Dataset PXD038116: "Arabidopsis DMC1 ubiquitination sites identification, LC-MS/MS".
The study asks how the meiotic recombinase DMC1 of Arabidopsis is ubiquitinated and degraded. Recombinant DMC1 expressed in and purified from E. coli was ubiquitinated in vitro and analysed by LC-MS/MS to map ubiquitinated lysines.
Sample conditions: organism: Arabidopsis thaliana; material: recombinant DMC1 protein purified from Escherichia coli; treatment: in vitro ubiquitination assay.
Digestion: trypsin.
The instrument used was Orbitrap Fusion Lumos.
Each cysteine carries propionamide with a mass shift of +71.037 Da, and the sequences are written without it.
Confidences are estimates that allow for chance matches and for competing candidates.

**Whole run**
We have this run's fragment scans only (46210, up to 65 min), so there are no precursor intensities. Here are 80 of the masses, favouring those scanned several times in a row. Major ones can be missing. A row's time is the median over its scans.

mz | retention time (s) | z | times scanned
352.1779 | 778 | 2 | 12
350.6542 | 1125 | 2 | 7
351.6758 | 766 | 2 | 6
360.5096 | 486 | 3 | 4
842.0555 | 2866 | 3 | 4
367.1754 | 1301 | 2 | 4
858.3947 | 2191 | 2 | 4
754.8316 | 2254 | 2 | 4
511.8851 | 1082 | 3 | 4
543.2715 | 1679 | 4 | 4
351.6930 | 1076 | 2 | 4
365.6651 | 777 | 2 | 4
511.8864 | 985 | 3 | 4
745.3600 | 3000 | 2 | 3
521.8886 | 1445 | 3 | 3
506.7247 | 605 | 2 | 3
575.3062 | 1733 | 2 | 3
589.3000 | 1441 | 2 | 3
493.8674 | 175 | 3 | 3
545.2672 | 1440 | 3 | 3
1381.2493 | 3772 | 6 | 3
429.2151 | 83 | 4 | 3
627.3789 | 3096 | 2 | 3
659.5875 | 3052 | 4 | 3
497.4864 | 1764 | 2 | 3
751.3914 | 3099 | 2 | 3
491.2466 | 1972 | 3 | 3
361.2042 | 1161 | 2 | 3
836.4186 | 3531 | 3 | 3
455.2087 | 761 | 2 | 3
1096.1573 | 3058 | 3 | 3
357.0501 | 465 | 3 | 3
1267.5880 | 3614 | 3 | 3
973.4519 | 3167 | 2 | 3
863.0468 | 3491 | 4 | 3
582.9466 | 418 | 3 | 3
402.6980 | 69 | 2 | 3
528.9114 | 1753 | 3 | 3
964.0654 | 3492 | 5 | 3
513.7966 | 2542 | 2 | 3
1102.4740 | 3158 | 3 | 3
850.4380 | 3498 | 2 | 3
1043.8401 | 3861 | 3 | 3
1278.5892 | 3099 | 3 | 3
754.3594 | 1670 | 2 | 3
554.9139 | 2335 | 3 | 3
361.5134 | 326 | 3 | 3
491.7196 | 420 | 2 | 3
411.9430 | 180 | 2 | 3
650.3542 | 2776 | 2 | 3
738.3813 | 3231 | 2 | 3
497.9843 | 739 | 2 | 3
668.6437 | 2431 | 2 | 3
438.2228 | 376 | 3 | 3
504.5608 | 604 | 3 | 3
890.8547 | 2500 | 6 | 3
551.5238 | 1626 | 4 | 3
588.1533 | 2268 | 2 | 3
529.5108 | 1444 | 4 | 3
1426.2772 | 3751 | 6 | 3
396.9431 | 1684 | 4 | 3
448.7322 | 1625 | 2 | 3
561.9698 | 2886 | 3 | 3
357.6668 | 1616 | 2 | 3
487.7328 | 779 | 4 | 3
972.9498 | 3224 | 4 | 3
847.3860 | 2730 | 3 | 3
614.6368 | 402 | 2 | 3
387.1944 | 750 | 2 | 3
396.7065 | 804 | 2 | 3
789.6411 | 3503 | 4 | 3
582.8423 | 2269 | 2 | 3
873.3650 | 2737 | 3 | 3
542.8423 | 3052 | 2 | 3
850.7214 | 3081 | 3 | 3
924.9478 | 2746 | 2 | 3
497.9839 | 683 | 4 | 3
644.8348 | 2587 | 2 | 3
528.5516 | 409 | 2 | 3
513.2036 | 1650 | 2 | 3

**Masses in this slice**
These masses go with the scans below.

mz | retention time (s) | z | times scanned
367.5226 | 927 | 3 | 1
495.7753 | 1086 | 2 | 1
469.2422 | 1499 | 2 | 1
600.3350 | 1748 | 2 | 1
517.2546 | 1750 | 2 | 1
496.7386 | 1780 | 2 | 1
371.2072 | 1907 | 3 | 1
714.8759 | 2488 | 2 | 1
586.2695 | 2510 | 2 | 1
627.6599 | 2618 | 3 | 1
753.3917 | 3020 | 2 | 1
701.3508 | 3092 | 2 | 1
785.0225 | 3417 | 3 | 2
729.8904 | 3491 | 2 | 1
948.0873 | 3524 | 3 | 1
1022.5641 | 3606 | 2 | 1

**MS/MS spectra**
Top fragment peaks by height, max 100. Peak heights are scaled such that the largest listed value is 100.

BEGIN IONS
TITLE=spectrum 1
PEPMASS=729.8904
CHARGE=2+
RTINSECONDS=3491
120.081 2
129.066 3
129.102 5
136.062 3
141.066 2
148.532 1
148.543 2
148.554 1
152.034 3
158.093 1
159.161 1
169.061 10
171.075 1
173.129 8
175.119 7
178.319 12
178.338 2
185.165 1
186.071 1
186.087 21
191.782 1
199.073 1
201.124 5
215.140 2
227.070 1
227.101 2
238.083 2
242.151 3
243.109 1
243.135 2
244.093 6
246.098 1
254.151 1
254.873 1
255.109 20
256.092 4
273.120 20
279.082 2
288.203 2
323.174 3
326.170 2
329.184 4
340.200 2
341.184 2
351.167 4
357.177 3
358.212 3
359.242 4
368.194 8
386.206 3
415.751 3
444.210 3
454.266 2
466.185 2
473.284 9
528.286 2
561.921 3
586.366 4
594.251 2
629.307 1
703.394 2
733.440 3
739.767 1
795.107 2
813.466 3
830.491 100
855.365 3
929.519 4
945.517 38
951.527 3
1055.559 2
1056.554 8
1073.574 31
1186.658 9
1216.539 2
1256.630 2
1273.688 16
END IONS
Peak annotations: 175.119 (y1), 288.203 (y2), 359.242 (y3), 473.284 (y4), 586.366 (y5), 733.440 (y6), 830.491 (y7), 415.751 (y7^2+), 945.517 (y8), 1073.574 (y9), 1186.658 (y10), 1273.688 (y11), 186.087 (b2), 273.120 (b3), 386.206 (b4), 813.466 (y7-NH3), 1055.559 (y9-H2O), 1056.554 (y9-NH3), 528.286 (y9-H2O^2+), 169.061 (b2-NH3), 255.109 (b3-H2O), 256.092 (b3-NH3), 368.194 (b4-H2O), 158.093 (a2), 358.212 (a4), 173.129 (internal-SL-CO), 201.124 (internal-SL), 242.151 (internal-LQ), 244.093 (internal-QD), 329.184 (internal-QSL), 357.177 (internal-LQD), 444.210 (internal-SLQD), 120.081 (imm(F))
What it could be:
#1 GQSLQDPFLNALR - very strong

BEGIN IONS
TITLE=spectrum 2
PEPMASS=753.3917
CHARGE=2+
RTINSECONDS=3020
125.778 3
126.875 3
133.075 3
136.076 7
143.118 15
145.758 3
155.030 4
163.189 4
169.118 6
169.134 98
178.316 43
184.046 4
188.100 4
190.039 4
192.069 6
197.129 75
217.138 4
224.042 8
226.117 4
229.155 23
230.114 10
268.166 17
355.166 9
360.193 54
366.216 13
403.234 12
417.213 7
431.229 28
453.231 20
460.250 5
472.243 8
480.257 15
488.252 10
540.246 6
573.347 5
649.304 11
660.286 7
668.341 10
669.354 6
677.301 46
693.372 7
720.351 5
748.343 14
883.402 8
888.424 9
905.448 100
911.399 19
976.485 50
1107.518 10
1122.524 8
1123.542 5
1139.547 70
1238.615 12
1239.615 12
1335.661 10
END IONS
Peak annotations: 229.155 (y2), 366.216 (y3), 480.257 (y4), 693.372 (y6), 905.448 (y8), 453.231 (y8^2+), 976.485 (y9), 1139.547 (y10), 1238.615 (y11), 1335.661 (y12), 668.341 (y12^2+), 268.166 (b3), 888.424 (y8-NH3), 1122.524 (y10-NH3), 1123.542 (b11-NH3), 143.118 (a2), 169.134 (internal-PV-CO), 197.129 (internal-PV), 360.193 (internal-PVY), 431.229 (internal-PVYA), 540.246 (internal-PDNVN), 677.301 (internal-PDNVNH), 136.076 (imm(Y)), 1239.615 (y11 isotope)
What it could be:
#1 GIPVYAPDNVNHPL - very strong

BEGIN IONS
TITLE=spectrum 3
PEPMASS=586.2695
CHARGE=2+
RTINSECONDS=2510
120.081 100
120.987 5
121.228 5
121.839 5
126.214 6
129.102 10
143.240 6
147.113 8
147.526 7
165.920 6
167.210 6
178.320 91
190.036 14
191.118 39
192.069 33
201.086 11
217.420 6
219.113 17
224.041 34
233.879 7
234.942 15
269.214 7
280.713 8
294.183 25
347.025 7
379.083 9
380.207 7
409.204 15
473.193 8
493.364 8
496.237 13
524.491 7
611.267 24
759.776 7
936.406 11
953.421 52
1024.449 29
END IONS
Peak annotations: 147.113 (y1), 294.183 (y2), 409.204 (y3), 496.237 (y4), 611.267 (y5), 953.421 (y8), 1024.449 (y9), 219.113 (b2), 129.102 (y1-H2O), 936.406 (y8-NH3), 191.118 (a2), 120.081 (imm(F))
What it could be:
#1 FADNLDSDFK - very strong

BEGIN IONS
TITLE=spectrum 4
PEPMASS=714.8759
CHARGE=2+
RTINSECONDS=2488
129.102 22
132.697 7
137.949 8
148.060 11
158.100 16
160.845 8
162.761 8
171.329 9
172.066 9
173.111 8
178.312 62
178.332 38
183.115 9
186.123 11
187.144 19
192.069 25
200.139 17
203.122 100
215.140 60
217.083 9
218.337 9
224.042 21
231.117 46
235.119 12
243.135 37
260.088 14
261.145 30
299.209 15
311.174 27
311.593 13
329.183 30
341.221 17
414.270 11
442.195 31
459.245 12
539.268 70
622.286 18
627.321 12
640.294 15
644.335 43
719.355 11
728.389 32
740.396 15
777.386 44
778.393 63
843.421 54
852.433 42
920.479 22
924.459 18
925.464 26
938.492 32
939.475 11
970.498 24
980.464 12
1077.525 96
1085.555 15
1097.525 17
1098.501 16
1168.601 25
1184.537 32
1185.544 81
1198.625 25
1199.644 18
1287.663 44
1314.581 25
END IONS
Peak annotations: 148.060 (y1), 261.145 (y2), 459.245 (y4), 1085.555 (y10), 1198.625 (y11), 231.117 (b2), 970.498 (b9), 1168.601 (b11), 243.135 (y2-H2O), 203.122 (a2)
What it could be:
#1 MVLGKPQTDPTLE - moderate

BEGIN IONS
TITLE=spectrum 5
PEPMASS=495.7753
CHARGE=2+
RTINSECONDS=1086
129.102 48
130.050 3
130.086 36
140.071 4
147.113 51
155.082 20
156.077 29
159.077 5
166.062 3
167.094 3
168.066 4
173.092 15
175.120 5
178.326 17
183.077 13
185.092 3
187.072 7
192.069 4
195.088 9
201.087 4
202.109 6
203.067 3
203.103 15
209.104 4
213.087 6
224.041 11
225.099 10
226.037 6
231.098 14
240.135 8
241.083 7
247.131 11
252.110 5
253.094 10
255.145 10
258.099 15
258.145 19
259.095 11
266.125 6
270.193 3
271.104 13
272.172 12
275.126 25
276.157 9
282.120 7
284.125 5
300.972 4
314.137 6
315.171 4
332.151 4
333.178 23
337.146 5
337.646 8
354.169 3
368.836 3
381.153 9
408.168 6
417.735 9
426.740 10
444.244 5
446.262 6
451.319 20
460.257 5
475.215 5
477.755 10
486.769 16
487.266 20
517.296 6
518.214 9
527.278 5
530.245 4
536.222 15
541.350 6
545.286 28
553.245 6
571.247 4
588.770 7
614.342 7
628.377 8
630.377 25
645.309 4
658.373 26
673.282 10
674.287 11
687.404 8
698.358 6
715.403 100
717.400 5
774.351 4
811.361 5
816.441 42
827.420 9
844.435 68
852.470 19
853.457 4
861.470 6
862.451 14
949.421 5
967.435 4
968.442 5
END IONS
Peak annotations: 147.113 (y1), 276.157 (y2), 333.178 (y3), 446.262 (y4), 270.193 (b2), 444.244 (b3), 545.286 (b4), 658.373 (b5), 715.403 (b6), 844.435 (b7), 129.102 (y1-H2O), 130.086 (y1-NH3), 258.145 (y2-H2O), 315.171 (y3-H2O), 816.441 (y7-H2O), 527.278 (b4-H2O), 698.358 (b6-NH3), 827.420 (b7-NH3), 517.296 (a4), 630.377 (a5), 687.404 (a6), 486.769 (p-H2O^2+), 487.266 (p-NH3^2+)
What it could be:
#1 RICTLGEK - very strong

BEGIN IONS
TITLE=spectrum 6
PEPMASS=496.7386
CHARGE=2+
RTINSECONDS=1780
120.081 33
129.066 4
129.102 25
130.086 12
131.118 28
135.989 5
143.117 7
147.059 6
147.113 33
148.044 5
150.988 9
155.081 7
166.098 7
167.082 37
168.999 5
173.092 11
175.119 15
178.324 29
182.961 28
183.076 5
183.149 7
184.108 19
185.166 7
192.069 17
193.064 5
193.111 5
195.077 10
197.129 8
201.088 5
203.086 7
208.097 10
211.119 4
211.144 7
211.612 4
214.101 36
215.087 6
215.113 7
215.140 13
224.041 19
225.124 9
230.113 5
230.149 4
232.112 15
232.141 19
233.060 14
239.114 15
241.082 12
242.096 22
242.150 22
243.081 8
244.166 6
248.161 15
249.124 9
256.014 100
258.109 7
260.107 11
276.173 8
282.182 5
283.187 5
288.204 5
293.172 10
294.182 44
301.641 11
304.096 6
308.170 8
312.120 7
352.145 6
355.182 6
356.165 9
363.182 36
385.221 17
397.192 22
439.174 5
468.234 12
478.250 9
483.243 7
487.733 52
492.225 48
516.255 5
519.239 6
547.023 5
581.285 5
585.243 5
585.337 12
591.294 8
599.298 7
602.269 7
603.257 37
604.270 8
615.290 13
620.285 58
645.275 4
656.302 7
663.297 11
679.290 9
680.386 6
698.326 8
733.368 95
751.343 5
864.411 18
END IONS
Peak annotations: 175.119 (y1), 232.141 (y2), 363.182 (y3), 492.225 (y4), 620.285 (y5), 733.368 (y6), 864.411 (y7), 260.107 (b2), 215.113 (y2-NH3), 602.269 (y5-H2O), 603.257 (y5-NH3), 301.641 (y5-H2O^2+), 242.096 (b2-H2O), 243.081 (b2-NH3), 355.182 (b3-H2O), 356.165 (b3-NH3), 483.243 (b4-H2O), 232.112 (a2), 487.733 (p-H2O^2+)
What it could be:
#1 QMLQEMGR - very strong

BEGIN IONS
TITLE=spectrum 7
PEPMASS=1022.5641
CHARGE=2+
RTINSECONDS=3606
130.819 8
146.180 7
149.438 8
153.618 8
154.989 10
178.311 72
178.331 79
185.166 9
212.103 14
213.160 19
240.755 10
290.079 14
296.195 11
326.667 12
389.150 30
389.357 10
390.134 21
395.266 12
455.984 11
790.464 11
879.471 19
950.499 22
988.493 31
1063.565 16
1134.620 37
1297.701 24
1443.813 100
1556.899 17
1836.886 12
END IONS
Peak annotations: 879.471 (y7), 950.499 (y8), 1063.565 (y9), 1134.620 (y10), 1443.813 (y13), 1556.899 (y14), 290.079 (b2), 389.150 (b3)
What it could be:
#1 CDVVLPLVAIATPIEYTR - strong

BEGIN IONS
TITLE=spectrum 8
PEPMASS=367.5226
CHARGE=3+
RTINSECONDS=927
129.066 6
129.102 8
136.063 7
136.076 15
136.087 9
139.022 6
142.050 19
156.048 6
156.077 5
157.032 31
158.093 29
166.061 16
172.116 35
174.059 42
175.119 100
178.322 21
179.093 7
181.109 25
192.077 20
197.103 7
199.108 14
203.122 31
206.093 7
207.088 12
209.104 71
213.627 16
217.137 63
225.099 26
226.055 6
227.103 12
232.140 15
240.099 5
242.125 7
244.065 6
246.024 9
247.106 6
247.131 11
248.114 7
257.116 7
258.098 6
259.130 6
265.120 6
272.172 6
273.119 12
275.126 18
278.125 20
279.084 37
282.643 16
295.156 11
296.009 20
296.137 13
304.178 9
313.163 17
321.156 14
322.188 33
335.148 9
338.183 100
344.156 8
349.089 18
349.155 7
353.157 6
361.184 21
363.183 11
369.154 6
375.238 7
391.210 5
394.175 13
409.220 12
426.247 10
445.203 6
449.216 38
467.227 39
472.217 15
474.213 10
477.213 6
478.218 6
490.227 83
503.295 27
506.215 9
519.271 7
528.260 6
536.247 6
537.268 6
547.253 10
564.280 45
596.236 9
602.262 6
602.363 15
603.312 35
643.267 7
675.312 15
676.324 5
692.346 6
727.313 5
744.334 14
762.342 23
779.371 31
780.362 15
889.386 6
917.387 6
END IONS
Peak annotations: 175.119 (y1), 338.183 (y2), 467.227 (y3), 564.280 (y4), 282.643 (y4^2+), 779.371 (y6), 322.188 (b3), 409.220 (b4), 158.093 (y1-NH3), 321.156 (y2-NH3), 449.216 (y3-H2O), 547.253 (y4-NH3), 675.312 (y5-NH3), 762.342 (y6-NH3), 304.178 (b3-H2O), 391.210 (b4-H2O), 519.271 (b5-H2O), 278.125 (internal-AHS-H2O), 296.137 (internal-AHS), 335.148 (internal-HSQ-H2O), 353.157 (internal-HSQ), 136.076 (imm(Y))
What it could be:
#1 LAHSQPEYR - very strong

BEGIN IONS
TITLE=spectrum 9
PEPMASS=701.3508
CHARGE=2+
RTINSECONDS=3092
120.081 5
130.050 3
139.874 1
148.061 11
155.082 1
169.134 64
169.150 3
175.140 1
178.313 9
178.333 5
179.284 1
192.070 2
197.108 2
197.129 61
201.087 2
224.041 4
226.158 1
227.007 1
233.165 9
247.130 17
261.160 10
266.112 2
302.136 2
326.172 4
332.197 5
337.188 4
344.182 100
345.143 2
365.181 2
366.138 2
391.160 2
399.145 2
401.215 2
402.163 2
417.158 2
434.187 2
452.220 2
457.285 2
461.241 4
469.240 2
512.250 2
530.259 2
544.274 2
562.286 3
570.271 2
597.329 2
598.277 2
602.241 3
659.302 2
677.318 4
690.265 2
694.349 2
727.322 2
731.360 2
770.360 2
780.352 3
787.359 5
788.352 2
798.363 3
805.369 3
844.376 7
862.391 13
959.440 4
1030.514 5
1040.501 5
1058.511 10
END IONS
Peak annotations: 148.061 (y1), 247.130 (y2), 344.182 (y3), 597.329 (y6), 261.160 (b2), 332.197 (b3), 461.241 (b4), 562.286 (b5), 677.318 (b6), 805.369 (b7), 862.391 (b8), 959.440 (b9), 1058.511 (b10), 130.050 (y1-H2O), 326.172 (y3-H2O), 544.274 (b5-H2O), 659.302 (b6-H2O), 787.359 (b7-H2O), 788.352 (b7-NH3), 844.376 (b8-H2O), 1040.501 (b10-H2O), 233.165 (a2), 155.082 (internal-GP), 169.134 (internal-PV-CO), 197.129 (internal-PV), 201.087 (internal-AE), 302.136 (internal-AET), 345.143 (internal-TDQ), 402.163 (internal-TDQG), 120.081 (imm(F))
What it could be:
#1 FLAETDQGPVPVE - very strong

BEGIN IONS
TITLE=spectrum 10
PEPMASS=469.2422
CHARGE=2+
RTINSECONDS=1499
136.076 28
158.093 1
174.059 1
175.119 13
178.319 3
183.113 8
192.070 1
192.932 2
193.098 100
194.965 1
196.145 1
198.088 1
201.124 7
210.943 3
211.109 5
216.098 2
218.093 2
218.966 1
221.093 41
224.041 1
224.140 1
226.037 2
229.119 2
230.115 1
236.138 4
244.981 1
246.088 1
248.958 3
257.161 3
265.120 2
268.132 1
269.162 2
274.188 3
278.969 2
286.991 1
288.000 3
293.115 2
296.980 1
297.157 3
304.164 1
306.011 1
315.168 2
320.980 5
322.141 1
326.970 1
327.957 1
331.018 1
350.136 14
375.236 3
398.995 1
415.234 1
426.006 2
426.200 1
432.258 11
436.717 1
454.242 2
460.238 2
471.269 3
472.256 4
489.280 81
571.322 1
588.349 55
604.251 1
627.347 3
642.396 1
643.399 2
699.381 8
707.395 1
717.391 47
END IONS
Peak annotations: 175.119 (y1), 274.188 (y2), 375.236 (y3), 432.258 (y4), 489.280 (y5), 588.349 (y6), 717.391 (y7), 221.093 (b2), 350.136 (b3), 158.093 (y1-NH3), 257.161 (y2-NH3), 415.234 (y4-NH3), 471.269 (y5-H2O), 472.256 (y5-NH3), 236.138 (y5-H2O^2+), 571.322 (y6-NH3), 699.381 (y7-H2O), 193.098 (a2), 322.141 (a3), 460.238 (p-H2O^2+), 183.113 (internal-TV-H2O), 198.088 (internal-GGT-H2O), 201.124 (internal-TV), 211.109 (internal-EV-H2O), 216.098 (internal-GGT), 229.119 (internal-EV), 265.120 (internal-YE-CO), 293.115 (internal-YE), 315.168 (internal-VGGT), 136.076 (imm(Y))
What it could be:
#1 GYEVGGTVR - very strong

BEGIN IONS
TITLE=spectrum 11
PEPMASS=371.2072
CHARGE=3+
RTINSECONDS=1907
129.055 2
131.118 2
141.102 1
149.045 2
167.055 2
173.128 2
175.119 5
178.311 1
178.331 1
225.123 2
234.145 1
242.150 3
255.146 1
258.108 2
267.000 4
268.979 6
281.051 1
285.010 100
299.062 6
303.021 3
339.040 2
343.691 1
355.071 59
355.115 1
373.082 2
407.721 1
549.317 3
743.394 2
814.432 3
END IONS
Peak annotations: 175.119 (y1), 549.317 (y4), 343.691 (y5^2+), 743.394 (y6), 814.432 (y7), 407.721 (y7^2+), 173.128 (a2)
What it could be:
#1 LSPAGHNFLR - strong

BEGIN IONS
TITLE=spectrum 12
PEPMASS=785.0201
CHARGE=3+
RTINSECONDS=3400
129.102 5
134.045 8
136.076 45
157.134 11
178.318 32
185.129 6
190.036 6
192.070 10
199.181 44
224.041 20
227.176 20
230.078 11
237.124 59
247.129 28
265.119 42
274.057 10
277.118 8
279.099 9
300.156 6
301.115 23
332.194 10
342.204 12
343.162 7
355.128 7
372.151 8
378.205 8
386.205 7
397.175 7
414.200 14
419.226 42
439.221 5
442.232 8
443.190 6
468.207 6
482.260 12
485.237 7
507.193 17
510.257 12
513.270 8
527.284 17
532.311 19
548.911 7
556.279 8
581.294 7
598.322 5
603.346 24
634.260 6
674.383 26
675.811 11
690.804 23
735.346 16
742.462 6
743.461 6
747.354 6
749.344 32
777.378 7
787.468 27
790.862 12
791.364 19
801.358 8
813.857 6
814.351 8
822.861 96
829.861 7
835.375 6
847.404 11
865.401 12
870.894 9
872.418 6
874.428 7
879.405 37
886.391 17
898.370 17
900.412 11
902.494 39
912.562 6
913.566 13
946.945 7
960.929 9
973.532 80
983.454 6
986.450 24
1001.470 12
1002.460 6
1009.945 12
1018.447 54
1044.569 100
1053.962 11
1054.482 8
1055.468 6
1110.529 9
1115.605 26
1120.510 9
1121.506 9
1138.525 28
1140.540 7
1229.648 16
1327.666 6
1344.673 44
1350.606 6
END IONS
Peak annotations: 134.045 (y1), 247.129 (y2), 265.119 (b2), 378.205 (b3), 801.358 (b7), 900.412 (b8), 1001.470 (b9), 1138.525 (b10), 1350.606 (b12), 675.811 (b12^2+), 749.344 (b13^2+), 822.861 (b14^2+), 879.405 (b15^2+), 960.929 (b16^2+), 1018.447 (b17^2+), 1053.962 (b18^2+), 300.156 (y3-H2O), 983.454 (b9-H2O), 1120.510 (b10-H2O), 1121.506 (b10-NH3), 813.857 (b14-H2O^2+), 814.351 (b14-NH3^2+), 870.894 (b15-NH3^2+), 1009.945 (b17-NH3^2+), 237.124 (a2), 1110.529 (a10), 507.193 (internal-PDFM(+15.99)), 136.076 (imm(Y))
What it could be:
#1 TYLNGDHVTHPDFM(+15.99)LYDALD - very strong

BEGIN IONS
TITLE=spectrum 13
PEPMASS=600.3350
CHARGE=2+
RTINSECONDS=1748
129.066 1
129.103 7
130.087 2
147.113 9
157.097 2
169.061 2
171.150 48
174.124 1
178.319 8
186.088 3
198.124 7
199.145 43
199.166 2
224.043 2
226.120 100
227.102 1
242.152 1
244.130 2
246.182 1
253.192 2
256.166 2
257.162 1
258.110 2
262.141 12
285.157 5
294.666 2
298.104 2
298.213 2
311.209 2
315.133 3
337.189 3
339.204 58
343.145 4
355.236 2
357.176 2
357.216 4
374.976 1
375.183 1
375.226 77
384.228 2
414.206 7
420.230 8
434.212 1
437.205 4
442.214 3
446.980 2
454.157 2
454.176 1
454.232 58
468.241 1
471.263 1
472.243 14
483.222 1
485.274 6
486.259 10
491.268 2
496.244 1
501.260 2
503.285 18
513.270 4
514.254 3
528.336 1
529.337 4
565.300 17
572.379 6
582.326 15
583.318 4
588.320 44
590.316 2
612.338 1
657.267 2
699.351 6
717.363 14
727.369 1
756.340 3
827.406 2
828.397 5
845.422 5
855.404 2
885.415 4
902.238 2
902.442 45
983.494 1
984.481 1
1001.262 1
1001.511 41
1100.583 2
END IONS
Peak annotations: 147.113 (y1), 246.182 (y2), 420.230 (y3), 491.268 (y4), 588.320 (y5), 294.666 (y5^2+), 717.363 (y6), 845.422 (y7), 902.442 (y8), 1001.511 (y9), 501.260 (y9^2+), 1100.583 (y10), 199.145 (b2), 298.213 (b3), 355.236 (b4), 612.338 (b6), 129.103 (y1-H2O), 130.087 (y1-NH3), 699.351 (y6-H2O), 827.406 (y7-H2O), 828.397 (y7-NH3), 414.206 (y7-H2O^2+), 885.415 (y8-NH3), 983.494 (y9-H2O), 984.481 (y9-NH3), 171.150 (a2), 256.166 (internal-VVG), 285.157 (internal-VGQ), 315.133 (internal-GQE), 343.145 (internal-PAC), 384.228 (internal-VVGQ), 442.214 (internal-PACV)
What it could be:
#1 VVVGQEPACVK - strong

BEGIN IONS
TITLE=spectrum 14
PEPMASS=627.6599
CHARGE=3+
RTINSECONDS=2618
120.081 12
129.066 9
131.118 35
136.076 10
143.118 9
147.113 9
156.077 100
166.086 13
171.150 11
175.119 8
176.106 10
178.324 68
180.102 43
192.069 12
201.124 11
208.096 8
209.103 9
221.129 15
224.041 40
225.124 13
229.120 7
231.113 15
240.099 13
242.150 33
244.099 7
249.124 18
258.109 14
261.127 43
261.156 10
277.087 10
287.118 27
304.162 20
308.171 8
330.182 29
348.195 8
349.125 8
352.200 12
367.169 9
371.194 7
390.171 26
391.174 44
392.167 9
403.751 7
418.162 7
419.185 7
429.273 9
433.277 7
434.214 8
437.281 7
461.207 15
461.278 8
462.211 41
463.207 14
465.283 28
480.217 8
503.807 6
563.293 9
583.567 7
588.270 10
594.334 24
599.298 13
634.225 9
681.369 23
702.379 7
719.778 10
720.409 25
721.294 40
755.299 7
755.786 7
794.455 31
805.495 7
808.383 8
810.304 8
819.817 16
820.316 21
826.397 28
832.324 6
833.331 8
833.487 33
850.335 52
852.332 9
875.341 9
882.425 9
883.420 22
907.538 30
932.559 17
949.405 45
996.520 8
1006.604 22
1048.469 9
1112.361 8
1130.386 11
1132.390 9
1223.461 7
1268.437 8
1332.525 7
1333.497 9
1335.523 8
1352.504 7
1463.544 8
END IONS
Peak annotations: 175.119 (y1), 304.162 (y2), 419.185 (y3), 721.294 (y5), 850.335 (y6), 949.405 (y7), 1048.469 (y8), 352.200 (b3), 465.283 (b4), 720.409 (b7), 833.487 (b8), 932.559 (b9), 832.324 (y6-H2O), 805.495 (a8)
What it could be:
#1 ITHLPTGIVVECQDER - very strong

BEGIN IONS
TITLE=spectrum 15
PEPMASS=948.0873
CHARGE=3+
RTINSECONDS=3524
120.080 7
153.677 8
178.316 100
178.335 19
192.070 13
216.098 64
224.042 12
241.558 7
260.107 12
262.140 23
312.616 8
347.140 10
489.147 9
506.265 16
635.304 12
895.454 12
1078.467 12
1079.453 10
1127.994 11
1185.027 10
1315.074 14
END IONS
Peak annotations: 262.140 (y2), 506.265 (y4), 635.304 (y5), 895.454 (y7), 1078.467 (y17^2+), 1127.994 (y18^2+), 216.098 (b2), 347.140 (b3), 260.107 (internal-QM), 489.147 (internal-DEDE), 120.080 (imm(F))
What it could be:
#1 SQMQLVEREENDEDEDLFEMIDK - strong

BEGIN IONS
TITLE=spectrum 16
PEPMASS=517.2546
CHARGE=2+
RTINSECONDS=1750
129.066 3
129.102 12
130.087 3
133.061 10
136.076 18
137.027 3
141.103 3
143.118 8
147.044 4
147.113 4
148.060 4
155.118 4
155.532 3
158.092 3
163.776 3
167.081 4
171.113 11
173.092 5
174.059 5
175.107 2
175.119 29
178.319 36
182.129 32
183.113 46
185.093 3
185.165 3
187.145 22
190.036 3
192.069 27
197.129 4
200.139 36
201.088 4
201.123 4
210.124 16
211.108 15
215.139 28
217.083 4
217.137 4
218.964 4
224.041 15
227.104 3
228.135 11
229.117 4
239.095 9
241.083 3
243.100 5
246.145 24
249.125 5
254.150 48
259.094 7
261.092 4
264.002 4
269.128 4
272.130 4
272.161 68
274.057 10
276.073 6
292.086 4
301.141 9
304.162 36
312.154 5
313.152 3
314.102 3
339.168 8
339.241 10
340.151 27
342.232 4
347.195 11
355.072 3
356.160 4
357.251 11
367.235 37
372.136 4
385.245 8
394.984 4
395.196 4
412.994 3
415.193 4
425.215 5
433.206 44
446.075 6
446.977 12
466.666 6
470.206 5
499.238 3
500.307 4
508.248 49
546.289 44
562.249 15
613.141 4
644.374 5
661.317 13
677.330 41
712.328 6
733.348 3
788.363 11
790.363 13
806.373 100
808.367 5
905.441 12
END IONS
Peak annotations: 175.119 (y1), 304.162 (y2), 433.206 (y3), 546.289 (y4), 677.330 (y5), 339.168 (y5^2+), 806.373 (y6), 905.441 (y7), 228.135 (b2), 158.092 (y1-NH3), 415.193 (y3-H2O), 788.363 (y6-H2O), 210.124 (b2-H2O), 211.108 (b2-NH3), 340.151 (b3-NH3), 470.206 (b4-H2O), 712.328 (b6-H2O), 200.139 (a2), 508.248 (p-H2O^2+)
What it could be:
#1 QVEMIEER - very strong

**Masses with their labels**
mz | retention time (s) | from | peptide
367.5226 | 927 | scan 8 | LAHSQPEYR
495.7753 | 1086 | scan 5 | RICTLGEK
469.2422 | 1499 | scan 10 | GYEVGGTVR
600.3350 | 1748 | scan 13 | VVVGQEPACVK
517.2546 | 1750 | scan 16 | QVEMIEER
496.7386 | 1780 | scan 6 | QMLQEMGR
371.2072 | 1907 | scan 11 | LSPAGHNFLR
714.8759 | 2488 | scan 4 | MVLGKPQTDPTLE (uncertain)
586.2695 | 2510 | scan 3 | FADNLDSDFK
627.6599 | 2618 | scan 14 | ITHLPTGIVVECQDER
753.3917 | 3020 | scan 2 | GIPVYAPDNVNHPL
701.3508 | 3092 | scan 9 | FLAETDQGPVPVE
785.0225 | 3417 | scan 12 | TYLNGDHVTHPDFM(+15.99)LYDALD
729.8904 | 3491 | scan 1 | GQSLQDPFLNALR
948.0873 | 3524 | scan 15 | SQMQLVEREENDEDEDLFEMIDK
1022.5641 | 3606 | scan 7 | CDVVLPLVAIATPIEYTR